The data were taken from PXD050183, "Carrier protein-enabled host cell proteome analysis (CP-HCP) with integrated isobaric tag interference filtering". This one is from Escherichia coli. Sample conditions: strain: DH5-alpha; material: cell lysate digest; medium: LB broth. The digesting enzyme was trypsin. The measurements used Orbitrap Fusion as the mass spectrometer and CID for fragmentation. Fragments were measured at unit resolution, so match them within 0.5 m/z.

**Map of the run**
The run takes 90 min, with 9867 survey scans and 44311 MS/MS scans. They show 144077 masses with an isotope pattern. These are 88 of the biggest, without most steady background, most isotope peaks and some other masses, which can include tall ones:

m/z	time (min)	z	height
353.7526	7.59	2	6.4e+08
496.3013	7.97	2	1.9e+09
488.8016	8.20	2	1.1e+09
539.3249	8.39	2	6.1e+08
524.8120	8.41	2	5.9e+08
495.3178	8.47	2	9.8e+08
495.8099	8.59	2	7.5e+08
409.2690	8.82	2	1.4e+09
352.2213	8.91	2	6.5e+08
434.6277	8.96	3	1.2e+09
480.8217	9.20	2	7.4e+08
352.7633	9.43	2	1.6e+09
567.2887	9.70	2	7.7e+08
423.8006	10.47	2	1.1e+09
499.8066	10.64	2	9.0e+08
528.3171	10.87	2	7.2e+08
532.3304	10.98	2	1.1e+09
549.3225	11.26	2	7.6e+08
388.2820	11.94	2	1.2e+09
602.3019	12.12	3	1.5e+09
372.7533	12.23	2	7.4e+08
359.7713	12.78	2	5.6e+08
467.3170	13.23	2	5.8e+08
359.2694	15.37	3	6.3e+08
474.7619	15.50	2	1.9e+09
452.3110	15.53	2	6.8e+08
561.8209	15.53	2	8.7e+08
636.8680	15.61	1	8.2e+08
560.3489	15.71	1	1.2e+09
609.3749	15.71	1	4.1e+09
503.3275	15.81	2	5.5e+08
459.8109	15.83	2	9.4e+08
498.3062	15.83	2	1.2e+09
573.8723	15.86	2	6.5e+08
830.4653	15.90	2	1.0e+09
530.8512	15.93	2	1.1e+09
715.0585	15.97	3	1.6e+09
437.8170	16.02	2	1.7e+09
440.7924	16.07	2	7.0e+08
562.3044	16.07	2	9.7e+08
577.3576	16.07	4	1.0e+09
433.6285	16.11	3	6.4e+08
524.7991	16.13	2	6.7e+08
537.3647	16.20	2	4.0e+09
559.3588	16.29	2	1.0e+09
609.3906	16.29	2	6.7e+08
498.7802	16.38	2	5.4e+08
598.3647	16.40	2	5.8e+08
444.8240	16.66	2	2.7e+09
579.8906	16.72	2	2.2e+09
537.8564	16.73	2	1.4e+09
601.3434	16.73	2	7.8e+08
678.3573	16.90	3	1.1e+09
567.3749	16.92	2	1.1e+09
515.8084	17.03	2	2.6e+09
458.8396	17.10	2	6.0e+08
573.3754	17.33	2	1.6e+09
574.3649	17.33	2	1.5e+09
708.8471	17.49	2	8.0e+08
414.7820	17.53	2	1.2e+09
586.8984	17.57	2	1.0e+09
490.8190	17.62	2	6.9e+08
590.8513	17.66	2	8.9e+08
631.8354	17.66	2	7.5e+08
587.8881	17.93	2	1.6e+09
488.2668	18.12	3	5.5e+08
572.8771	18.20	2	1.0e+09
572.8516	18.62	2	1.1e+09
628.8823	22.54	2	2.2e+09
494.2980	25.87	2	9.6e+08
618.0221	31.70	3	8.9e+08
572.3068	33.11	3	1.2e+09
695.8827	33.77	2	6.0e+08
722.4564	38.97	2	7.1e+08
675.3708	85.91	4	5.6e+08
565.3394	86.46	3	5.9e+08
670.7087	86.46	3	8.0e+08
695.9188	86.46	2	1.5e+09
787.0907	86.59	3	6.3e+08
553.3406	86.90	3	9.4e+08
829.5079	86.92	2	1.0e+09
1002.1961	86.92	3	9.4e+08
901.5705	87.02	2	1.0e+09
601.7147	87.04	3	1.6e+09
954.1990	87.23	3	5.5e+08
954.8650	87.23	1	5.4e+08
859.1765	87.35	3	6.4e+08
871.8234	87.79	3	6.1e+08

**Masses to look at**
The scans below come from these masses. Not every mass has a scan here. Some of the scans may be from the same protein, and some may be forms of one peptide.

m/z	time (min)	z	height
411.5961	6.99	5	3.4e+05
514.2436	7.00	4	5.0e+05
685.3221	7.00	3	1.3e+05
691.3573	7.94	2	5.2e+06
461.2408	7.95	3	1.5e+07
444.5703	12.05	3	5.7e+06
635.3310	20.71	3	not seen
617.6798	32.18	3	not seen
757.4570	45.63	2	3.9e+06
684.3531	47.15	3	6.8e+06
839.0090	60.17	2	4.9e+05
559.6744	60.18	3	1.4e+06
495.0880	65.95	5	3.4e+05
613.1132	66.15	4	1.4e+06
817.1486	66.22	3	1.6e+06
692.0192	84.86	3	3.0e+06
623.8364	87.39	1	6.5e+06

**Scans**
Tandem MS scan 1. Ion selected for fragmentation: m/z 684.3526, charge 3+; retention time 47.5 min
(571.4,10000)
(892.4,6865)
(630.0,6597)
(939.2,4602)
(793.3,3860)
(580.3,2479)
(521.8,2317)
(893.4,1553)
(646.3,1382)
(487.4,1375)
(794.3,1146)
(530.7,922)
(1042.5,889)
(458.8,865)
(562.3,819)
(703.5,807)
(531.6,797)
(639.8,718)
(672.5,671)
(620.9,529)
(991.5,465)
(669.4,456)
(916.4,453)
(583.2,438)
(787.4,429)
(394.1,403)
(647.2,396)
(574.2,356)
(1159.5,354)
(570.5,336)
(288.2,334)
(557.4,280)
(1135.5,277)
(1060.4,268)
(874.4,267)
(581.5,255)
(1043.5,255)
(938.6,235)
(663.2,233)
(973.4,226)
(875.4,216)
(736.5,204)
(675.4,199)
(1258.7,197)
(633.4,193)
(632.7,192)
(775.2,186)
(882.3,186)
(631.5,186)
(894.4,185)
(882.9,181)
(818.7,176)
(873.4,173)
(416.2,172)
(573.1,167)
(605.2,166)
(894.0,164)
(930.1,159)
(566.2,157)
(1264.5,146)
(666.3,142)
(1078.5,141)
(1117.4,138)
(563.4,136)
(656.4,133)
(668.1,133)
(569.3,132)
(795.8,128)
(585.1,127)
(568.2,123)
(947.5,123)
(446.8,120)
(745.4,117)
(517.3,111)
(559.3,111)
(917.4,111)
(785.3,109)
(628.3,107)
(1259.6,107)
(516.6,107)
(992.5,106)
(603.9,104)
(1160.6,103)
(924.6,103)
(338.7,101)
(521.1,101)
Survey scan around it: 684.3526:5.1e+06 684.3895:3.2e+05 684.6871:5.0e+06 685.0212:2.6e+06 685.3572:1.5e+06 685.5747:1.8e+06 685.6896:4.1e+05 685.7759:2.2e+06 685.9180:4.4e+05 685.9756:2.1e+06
ID: [TMT6plex]-FANPQEGSVVFDDQIR
Probability correct: 0.99
Matched peaks: 288.2 y2, 646.3 y5, 793.3 y6, 892.4 y7, 991.5 y8, 1135.5 y10, 562.3 b3, 787.4 b5, 916.4 b6, 458.8 b6++, 973.4 b7, 1060.4 b8, 1159.5 b9, 580.3 b9++, 630.0 b10++, 703.5 b11++, 939.2 b15++, 874.4 y7-H2O, 736.5 y13-H2O++, 1042.5 b8-H2O, 521.8 b8-H2O++, 571.4 b9-H2O++, 620.9 b10-H2O++, 487.4 y8-H2O++ or b7++, 530.7 b8++ or y9-H2O++, 563.4 b3 13C, 647.2 y5 13C, 794.3 y6 13C, 893.4 y7 13C, 917.4 b6 13C, 992.5 y8 13C, 1043.5 b8-H2O 13C, 1160.6 b9 13C

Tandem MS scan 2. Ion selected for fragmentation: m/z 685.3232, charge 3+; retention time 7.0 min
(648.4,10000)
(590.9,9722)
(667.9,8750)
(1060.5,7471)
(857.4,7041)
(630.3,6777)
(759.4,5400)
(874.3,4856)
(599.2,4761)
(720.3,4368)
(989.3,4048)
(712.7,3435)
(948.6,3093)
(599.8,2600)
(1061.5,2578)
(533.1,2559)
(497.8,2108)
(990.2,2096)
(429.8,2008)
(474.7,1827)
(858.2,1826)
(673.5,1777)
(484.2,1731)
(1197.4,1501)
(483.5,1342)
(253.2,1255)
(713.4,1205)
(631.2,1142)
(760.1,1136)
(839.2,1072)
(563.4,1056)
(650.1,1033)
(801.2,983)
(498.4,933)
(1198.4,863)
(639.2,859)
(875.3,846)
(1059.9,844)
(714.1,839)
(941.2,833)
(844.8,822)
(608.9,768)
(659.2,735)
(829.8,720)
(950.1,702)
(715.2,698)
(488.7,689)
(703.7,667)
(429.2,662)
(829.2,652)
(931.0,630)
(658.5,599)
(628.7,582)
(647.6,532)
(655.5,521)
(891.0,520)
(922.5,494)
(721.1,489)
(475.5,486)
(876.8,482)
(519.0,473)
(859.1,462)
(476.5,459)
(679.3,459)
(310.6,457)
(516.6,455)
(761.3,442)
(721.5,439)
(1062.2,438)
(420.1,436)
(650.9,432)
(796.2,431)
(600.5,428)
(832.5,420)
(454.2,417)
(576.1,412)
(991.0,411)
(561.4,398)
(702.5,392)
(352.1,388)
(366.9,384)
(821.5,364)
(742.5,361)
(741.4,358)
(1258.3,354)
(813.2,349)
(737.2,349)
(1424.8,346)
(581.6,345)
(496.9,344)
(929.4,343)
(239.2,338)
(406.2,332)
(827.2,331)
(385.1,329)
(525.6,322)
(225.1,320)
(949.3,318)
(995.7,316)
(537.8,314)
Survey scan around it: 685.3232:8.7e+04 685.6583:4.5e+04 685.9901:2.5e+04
ID: [TMT6plex]-HSHEHHADDEPC[Carbamidomethyl]VVR
Probability correct: 0.99
Matched peaks: 630.3 y5, 759.4 y6, 874.3 y7, 989.3 y8, 1060.5 y9, 1197.4 y10, 599.2 y10++, 667.9 y11++, 801.2 y13++, 844.8 y14++, 454.2 b2, 720.3 b4, 857.4 b5, 497.8 b6++, 590.9 b8++, 648.4 b9++, 712.7 b10++, 891.0 b13++, 639.2 b9-H2O++, 533.1 y4 or b7++, 563.4 y14+++ or a3, 631.2 y5 13C, 721.1 b4 13C, 858.2 b5 13C, 875.3 y7 13C, 990.2 y8 13C, 1061.5 y9 13C, 1198.4 y10 13C

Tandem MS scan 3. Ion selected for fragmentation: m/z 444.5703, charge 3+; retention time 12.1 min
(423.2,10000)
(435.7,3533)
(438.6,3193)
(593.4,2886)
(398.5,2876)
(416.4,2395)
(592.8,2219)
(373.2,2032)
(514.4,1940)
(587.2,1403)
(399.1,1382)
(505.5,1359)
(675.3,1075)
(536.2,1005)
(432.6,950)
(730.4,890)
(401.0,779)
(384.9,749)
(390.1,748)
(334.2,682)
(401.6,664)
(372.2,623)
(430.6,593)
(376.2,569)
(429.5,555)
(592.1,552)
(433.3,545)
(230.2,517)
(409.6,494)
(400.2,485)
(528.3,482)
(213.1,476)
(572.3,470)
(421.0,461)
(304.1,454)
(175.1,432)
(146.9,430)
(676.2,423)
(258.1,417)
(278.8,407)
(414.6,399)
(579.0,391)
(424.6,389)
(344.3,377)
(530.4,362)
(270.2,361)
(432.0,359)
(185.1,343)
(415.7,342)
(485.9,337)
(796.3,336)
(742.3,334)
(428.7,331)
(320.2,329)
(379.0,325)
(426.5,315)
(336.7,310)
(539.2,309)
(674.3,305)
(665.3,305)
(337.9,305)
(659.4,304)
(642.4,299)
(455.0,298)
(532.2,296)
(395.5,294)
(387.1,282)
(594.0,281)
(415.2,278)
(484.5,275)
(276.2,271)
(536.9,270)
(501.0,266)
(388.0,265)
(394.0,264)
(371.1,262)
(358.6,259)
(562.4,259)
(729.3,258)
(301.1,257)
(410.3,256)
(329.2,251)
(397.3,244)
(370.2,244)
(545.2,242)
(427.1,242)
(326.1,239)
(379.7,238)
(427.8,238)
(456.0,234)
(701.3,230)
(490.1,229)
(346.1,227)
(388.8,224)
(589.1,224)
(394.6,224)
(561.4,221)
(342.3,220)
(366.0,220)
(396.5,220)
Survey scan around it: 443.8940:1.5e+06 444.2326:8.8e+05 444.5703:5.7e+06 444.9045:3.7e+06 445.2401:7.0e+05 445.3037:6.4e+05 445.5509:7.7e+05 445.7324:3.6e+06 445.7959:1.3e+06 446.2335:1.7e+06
ID: [TMT6plex]-HGDQEIFTR
Probability correct: 0.95
Matched peaks: 175.1 y1, 276.2 y2, 423.2 y3, 536.2 y4, 665.3 y5, 539.2 b3, 796.3 b5, 398.5 b5++, 438.6 precursor-H2O+++

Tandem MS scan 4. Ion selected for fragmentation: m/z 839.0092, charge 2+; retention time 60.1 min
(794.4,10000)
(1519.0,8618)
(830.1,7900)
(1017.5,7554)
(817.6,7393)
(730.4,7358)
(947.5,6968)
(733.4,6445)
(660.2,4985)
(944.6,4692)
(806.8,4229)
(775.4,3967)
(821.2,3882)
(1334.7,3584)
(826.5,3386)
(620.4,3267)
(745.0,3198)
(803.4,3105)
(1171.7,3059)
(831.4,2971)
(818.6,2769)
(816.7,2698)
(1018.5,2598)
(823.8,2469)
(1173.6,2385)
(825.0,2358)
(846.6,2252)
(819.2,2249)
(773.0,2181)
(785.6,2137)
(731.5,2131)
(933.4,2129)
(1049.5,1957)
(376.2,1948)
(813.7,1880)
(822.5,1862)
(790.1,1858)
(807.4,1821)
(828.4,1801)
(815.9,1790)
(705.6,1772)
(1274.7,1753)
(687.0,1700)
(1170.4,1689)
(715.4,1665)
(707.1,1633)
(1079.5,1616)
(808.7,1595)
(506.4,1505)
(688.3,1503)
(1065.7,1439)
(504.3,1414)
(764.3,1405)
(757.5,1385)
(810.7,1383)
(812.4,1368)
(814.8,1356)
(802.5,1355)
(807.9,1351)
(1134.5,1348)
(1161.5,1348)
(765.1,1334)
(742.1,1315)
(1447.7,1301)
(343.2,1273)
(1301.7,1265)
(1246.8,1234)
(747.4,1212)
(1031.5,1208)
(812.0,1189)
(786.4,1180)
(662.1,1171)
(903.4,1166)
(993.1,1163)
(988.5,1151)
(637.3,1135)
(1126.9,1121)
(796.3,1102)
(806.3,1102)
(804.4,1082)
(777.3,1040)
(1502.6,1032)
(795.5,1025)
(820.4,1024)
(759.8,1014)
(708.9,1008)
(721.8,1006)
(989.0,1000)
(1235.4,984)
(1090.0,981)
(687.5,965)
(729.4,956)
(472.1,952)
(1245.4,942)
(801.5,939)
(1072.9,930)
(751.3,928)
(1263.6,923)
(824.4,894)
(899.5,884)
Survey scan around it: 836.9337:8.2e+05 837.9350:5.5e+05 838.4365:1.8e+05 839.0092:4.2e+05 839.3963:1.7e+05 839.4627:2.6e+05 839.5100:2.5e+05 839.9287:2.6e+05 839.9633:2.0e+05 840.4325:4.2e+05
ID: [TMT6plex]-IYNILTPEQK[TMT6plex]
Probability correct: 0.99
Matched peaks: 376.2 y1, 504.3 y2, 730.4 y4, 831.4 y5, 944.6 y6, 1171.7 y8, 1334.7 y9, 343.2 b1, 506.4 b2, 620.4 b3, 733.4 b4, 846.6 b5, 947.5 b6, 1173.6 b8, 1301.7 b9, 715.4 b4-H2O, 828.4 b5-H2O, 830.1 precursor-H2O++, 731.5 y4 13C

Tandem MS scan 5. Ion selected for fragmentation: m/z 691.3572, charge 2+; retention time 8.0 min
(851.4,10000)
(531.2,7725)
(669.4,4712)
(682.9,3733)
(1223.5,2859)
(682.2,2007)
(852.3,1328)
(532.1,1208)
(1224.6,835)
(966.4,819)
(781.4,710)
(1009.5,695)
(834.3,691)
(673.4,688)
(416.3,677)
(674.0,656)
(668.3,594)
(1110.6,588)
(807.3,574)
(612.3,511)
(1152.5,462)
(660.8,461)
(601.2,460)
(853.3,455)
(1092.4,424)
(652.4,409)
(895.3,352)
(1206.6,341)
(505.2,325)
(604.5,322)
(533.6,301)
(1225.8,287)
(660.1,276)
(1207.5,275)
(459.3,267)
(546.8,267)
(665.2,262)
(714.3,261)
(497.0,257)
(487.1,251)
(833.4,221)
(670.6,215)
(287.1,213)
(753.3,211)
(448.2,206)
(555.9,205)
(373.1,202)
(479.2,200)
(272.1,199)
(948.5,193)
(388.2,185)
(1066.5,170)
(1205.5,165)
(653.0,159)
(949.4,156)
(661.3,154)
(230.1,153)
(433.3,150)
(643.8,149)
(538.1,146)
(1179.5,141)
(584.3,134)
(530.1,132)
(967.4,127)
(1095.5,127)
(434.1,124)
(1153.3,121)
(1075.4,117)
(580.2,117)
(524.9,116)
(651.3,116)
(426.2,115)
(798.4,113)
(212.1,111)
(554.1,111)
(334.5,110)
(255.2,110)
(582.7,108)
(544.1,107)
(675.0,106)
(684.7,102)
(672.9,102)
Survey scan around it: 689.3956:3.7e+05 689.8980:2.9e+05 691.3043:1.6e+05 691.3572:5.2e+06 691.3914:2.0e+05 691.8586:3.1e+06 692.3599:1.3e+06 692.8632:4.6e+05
ID: [TMT6plex]-GEDHINNTPR
Probability correct: 0.99
Matched peaks: 373.1 y3, 714.3 y6, 851.4 y7, 966.4 y8, 287.1 b1, 416.3 b2, 531.2 b3, 668.3 b4, 781.4 b5, 895.3 b6, 1009.5 b7, 1110.6 b8, 833.4 y7-H2O, 834.3 y7-NH3, 1092.4 b8-H2O, 682.2 precursor-H2O++, 532.1 b3 13C, 852.3 y7 13C, 967.4 y8 13C

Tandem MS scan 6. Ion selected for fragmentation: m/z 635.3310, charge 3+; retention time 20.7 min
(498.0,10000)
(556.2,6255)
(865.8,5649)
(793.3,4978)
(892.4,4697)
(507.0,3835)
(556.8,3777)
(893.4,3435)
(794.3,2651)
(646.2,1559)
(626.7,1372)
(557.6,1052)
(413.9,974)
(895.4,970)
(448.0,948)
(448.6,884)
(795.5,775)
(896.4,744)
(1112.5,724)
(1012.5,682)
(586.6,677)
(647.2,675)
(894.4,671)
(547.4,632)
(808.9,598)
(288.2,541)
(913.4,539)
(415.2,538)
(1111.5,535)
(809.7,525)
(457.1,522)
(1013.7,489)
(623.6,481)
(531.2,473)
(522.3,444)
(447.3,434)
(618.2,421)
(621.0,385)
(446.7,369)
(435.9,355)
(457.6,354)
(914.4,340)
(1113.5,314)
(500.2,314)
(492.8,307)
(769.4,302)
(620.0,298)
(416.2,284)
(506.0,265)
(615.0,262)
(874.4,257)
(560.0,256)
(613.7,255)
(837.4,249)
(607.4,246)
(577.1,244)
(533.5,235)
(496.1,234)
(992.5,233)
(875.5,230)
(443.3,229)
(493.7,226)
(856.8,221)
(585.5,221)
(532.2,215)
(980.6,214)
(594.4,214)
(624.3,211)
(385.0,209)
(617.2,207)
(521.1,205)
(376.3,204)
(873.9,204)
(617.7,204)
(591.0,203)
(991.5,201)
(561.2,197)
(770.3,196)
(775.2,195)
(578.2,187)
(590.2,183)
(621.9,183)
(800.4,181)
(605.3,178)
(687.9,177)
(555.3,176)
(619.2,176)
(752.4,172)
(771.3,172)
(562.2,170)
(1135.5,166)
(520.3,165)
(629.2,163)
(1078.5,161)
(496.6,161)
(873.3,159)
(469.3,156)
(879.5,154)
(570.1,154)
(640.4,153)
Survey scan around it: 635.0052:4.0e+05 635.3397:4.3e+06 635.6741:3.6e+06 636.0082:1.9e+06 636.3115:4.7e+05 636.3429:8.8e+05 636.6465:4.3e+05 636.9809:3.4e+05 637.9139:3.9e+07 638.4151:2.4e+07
Compared with scan 1, the neutral mass is about 147.06 Da lighter. Shared peaks include scan 1's y2, y5, y6, y7 and y8. Shifted by that mass, divided by the ion's charge: that scan's b3 to 415.2 (b2 here), b6 to 769.4 (b5 here), b8 to 913.4 (b7 here), b9 to 1012.5 (b8 here), b9++ to 507.0 (b8++ here).
ID: [TMT6plex]-ANPQEGSVVFDDQIR
Probability correct: 0.99
Matched peaks: 288.2 y2, 646.2 y5, 793.3 y6, 892.4 y7, 991.5 y8, 415.2 b2, 769.4 b5, 413.9 b6++, 913.4 b7, 1012.5 b8, 507.0 b8++, 1111.5 b9, 556.2 b9++, 865.8 b14++, 895.4 b7-H2O, 448.0 b7-H2O++, 498.0 b8-H2O++, 647.2 y5 13C, 770.3 b5 13C, 794.3 y6 13C, 893.4 y7 13C, 914.4 b7 13C, 1013.7 b8 13C

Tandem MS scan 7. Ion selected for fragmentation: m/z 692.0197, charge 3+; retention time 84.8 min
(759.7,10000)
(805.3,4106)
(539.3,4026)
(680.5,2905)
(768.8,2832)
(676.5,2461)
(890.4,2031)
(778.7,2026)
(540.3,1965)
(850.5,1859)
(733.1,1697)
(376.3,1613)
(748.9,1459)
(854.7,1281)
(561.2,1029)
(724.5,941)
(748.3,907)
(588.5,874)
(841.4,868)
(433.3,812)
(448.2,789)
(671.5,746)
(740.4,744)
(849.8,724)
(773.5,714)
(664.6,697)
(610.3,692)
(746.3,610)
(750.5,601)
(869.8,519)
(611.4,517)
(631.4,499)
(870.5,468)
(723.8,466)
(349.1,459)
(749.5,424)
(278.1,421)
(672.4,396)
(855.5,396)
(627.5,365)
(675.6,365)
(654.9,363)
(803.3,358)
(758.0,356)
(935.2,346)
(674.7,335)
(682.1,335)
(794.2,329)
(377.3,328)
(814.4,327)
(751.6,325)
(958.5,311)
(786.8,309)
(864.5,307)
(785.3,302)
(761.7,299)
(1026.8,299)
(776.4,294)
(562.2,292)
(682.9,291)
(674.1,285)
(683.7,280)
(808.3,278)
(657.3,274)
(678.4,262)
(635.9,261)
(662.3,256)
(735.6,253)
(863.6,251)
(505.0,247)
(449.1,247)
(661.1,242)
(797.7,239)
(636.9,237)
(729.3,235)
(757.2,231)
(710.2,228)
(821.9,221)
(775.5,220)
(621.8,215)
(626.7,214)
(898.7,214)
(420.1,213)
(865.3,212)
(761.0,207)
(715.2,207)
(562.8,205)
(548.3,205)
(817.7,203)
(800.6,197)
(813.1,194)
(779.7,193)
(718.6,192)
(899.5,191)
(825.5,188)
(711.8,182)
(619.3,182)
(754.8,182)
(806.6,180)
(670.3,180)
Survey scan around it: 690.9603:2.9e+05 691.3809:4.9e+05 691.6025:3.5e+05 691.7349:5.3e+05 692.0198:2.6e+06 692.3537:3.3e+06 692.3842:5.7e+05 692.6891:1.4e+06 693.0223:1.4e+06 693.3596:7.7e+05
ID: YNAVIDQMLEEGTAYK[TMT6plex]
Probability correct: 0.99
Matched peaks: 376.3 y1, 539.3 y2, 610.3 y3, 278.1 b2, 349.1 b3, 448.2 b4, 561.2 b5, 676.5 b6, 733.1 b13++, 748.3 y11-H2O++, 854.7 y13-H2O++, 759.7 b14-H2O++, 805.3 y12-H2O++ or y12-NH3++, 377.3 y1 13C, 449.1 b4 13C, 562.2 b5 13C

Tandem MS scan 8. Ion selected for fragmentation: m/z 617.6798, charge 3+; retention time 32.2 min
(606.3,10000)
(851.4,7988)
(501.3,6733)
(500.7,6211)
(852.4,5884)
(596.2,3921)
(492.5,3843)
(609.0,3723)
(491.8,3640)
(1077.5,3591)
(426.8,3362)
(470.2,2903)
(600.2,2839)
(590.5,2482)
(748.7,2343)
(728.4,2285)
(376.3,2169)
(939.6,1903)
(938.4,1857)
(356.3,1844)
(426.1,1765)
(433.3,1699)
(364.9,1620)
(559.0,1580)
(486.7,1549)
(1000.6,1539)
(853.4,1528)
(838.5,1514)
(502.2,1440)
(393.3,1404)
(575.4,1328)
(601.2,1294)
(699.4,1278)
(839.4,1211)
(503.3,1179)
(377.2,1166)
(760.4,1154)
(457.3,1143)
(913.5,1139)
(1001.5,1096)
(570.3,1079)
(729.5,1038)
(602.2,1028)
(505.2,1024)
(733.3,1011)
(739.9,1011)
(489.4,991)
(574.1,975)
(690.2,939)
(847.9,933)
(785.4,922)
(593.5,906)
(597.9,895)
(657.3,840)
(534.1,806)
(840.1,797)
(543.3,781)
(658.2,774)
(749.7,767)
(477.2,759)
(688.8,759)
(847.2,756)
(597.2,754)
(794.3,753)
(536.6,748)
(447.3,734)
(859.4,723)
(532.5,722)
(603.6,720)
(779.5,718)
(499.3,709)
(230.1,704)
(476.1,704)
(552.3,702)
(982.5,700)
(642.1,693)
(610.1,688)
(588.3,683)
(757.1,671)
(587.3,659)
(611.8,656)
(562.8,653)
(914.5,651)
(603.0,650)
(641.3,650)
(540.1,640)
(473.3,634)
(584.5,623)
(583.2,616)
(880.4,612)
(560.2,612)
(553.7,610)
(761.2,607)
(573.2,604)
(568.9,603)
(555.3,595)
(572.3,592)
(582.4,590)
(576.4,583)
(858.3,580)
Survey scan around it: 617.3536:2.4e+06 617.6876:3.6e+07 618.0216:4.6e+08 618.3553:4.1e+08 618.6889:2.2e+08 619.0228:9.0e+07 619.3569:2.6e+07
ID: [TMT6plex]-VAVTGAGQSPALDVTVH
Probability correct: 0.99
Matched peaks: 570.3 y5, 851.4 y8, 426.1 y8++, 938.4 y9, 534.1 y10++, 597.9 y12++, 499.3 b3, 657.3 b5, 728.4 b6, 785.4 b7, 913.5 b8, 457.3 b8++, 1000.6 b9, 500.7 b9++, 641.3 b12++, 748.7 b14++, 552.3 y5-H2O, 582.4 b4-H2O, 982.5 b9-H2O, 491.8 b9-H2O++, 729.5 b6 13C, 914.5 b8 13C, 1001.5 b9 13C

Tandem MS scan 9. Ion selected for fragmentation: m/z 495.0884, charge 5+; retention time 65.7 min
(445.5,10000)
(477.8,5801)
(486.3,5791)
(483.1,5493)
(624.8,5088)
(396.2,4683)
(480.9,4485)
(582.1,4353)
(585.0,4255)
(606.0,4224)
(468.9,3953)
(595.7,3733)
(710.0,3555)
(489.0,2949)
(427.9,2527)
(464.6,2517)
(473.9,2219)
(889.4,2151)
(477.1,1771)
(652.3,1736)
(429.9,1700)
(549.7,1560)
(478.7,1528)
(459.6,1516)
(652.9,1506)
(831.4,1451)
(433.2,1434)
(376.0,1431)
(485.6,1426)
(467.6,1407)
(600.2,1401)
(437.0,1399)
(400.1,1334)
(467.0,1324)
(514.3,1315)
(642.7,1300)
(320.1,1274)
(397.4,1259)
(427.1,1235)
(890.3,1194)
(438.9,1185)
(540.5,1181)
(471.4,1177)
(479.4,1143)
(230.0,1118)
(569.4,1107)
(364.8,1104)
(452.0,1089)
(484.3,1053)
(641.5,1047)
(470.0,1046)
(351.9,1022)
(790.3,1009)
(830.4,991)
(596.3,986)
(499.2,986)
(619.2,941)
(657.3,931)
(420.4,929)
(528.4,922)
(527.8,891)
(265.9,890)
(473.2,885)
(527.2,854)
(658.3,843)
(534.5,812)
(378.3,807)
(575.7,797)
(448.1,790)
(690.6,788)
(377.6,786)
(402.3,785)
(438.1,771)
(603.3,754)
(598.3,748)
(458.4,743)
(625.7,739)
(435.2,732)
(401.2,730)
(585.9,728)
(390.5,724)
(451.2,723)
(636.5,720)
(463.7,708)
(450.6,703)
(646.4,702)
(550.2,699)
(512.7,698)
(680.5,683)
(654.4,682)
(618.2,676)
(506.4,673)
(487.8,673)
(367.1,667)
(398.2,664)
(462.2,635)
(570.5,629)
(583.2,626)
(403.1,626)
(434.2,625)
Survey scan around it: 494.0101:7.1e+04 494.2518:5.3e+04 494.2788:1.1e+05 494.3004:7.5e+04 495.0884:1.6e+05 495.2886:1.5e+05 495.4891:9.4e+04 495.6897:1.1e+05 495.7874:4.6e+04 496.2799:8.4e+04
ID: unknown

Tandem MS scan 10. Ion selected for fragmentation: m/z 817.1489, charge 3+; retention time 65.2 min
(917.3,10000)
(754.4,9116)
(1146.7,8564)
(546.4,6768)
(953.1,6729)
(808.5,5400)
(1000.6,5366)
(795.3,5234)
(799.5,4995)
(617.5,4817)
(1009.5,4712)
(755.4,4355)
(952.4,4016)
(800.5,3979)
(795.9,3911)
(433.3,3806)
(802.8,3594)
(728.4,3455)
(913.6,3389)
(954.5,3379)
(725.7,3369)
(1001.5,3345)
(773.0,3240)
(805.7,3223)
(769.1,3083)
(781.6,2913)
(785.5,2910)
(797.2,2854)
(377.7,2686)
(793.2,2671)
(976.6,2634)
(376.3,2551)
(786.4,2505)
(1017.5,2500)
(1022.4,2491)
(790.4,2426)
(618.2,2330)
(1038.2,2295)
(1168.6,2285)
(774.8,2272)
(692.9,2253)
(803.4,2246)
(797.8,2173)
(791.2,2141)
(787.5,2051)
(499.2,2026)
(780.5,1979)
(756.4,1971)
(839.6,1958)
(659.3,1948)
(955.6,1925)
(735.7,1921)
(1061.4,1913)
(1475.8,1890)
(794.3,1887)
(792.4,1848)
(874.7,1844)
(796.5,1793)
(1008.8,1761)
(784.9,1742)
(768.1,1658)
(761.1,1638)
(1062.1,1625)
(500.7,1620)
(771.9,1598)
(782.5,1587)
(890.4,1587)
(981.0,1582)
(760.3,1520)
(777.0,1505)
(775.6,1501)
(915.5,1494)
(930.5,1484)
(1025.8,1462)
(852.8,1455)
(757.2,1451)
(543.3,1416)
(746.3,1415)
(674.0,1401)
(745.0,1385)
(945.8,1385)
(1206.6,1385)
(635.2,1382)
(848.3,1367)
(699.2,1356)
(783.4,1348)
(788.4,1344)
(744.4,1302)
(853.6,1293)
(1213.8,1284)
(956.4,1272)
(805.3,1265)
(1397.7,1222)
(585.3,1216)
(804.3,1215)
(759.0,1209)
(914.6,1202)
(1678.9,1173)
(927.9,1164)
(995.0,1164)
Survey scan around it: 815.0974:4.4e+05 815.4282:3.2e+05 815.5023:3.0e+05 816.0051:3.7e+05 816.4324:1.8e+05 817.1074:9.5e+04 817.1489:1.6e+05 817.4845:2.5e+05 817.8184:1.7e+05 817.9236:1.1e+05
Relative to scan 8, the neutral mass is about 598.41 Da heavier. Recurring here: scan 8's b6, b7, b8 and b9. Shifted by that mass, divided by the ion's charge: scan 8's y8++ to 725.7 (y12++ here).
ID: [TMT6plex]-VAVTGAGQSPALDVTVHAIGK[TMT6plex]
Probability correct: 0.99
Matched peaks: 376.3 y1, 433.3 y2, 546.4 y3, 617.5 y4, 754.4 y5, 853.6 y6, 954.5 y7, 725.7 y12++, 769.1 y13++, 1025.8 y19++, 1061.4 y20++, 728.4 b6, 785.5 b7, 913.6 b8, 1000.6 b9, 699.2 b13++, 917.3 b17++, 952.4 b18++, 1009.5 b19++, 839.6 b16-H2O++, 1168.6 b11 or y9, 755.4 y5 13C, 914.6 b8 13C, 955.6 y7 13C, 1001.5 b9 13C

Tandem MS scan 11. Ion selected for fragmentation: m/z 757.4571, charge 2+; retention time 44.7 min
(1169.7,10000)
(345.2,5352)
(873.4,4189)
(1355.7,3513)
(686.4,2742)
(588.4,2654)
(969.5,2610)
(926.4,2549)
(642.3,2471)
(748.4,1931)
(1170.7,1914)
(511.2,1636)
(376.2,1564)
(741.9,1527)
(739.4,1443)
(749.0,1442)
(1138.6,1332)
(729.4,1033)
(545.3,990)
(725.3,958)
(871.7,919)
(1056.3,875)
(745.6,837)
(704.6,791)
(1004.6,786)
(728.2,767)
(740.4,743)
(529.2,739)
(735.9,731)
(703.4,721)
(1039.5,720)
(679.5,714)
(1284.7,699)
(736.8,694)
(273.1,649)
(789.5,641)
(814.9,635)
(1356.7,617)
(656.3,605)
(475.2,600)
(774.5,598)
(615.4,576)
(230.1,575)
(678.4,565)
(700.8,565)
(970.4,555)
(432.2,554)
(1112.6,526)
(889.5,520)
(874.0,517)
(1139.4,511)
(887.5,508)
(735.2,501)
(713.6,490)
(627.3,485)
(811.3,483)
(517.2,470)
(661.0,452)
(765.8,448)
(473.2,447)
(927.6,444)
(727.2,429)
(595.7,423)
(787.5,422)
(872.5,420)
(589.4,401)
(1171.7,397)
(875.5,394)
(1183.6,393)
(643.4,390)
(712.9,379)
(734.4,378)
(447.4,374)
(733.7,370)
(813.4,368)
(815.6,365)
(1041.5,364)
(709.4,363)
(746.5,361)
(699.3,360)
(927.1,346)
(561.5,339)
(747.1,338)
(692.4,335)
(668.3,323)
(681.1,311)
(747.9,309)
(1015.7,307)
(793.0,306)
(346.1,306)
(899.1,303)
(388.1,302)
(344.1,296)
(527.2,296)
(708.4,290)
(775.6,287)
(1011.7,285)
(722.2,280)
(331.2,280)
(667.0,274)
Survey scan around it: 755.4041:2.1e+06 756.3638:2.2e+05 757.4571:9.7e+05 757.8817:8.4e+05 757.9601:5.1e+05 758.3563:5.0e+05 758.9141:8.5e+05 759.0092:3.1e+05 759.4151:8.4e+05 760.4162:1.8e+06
ID: [TMT6plex]-N[Deamidated]GPQLADLVK[TMT6plex]
Probability correct: 0.98
Matched peaks: 376.2 y1, 588.4 y3, 703.4 y4, 774.5 y5, 887.5 y6, 1015.7 y7, 1112.6 y8, 1169.7 y9, 345.2 b1, 627.3 b4, 811.3 b6, 926.4 b7, 1039.5 b8, 1138.6 b9, 686.4 y4-NH3, 748.4 precursor-H2O++, 589.4 y3 13C, 775.6 y5 13C, 1139.4 b9 13C, 1170.7 y9 13C

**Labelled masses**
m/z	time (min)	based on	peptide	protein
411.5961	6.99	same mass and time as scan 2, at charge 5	[TMT6plex]-HSHEHHADDEPC[Carbamidomethyl]VVR	gltX
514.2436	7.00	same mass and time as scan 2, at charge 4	[TMT6plex]-HSHEHHADDEPC[Carbamidomethyl]VVR	gltX
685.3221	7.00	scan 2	[TMT6plex]-HSHEHHADDEPC[Carbamidomethyl]VVR	gltX
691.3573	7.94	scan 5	[TMT6plex]-GEDHINNTPR	gltX
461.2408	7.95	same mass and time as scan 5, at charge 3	[TMT6plex]-GEDHINNTPR	gltX
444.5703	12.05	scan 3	[TMT6plex]-HGDQEIFTR	gltX
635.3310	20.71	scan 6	[TMT6plex]-ANPQEGSVVFDDQIR	gltX
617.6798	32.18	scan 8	[TMT6plex]-VAVTGAGQSPALDVTVH	gltX
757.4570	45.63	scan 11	[TMT6plex]-N[Deamidated]GPQLADLVK[TMT6plex]	gltX
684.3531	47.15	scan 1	[TMT6plex]-FANPQEGSVVFDDQIR	gltX
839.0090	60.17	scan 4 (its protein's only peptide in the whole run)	[TMT6plex]-IYNILTPEQK[TMT6plex]	spy (rests on one peptide)
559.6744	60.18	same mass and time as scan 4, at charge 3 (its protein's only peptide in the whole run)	[TMT6plex]-IYNILTPEQK[TMT6plex]	spy (rests on one peptide)
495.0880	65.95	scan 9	unlabelled	-
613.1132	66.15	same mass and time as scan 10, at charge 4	[TMT6plex]-VAVTGAGQSPALDVTVHAIGK[TMT6plex]	gltX
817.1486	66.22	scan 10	[TMT6plex]-VAVTGAGQSPALDVTVHAIGK[TMT6plex]	gltX
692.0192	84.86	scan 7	YNAVIDQMLEEGTAYK[TMT6plex]	gltX
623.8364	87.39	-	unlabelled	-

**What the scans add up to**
- Scans 1, 2, 3, 5, 6, 7, 8, 10 and 11: 9 peptides of Glutamate--tRNA ligase (gltX, Q8XBN2). These scans cover residues 82-97, 127-157, 200-209, 271-279, 336-345 and 430-450 of its 471 residues.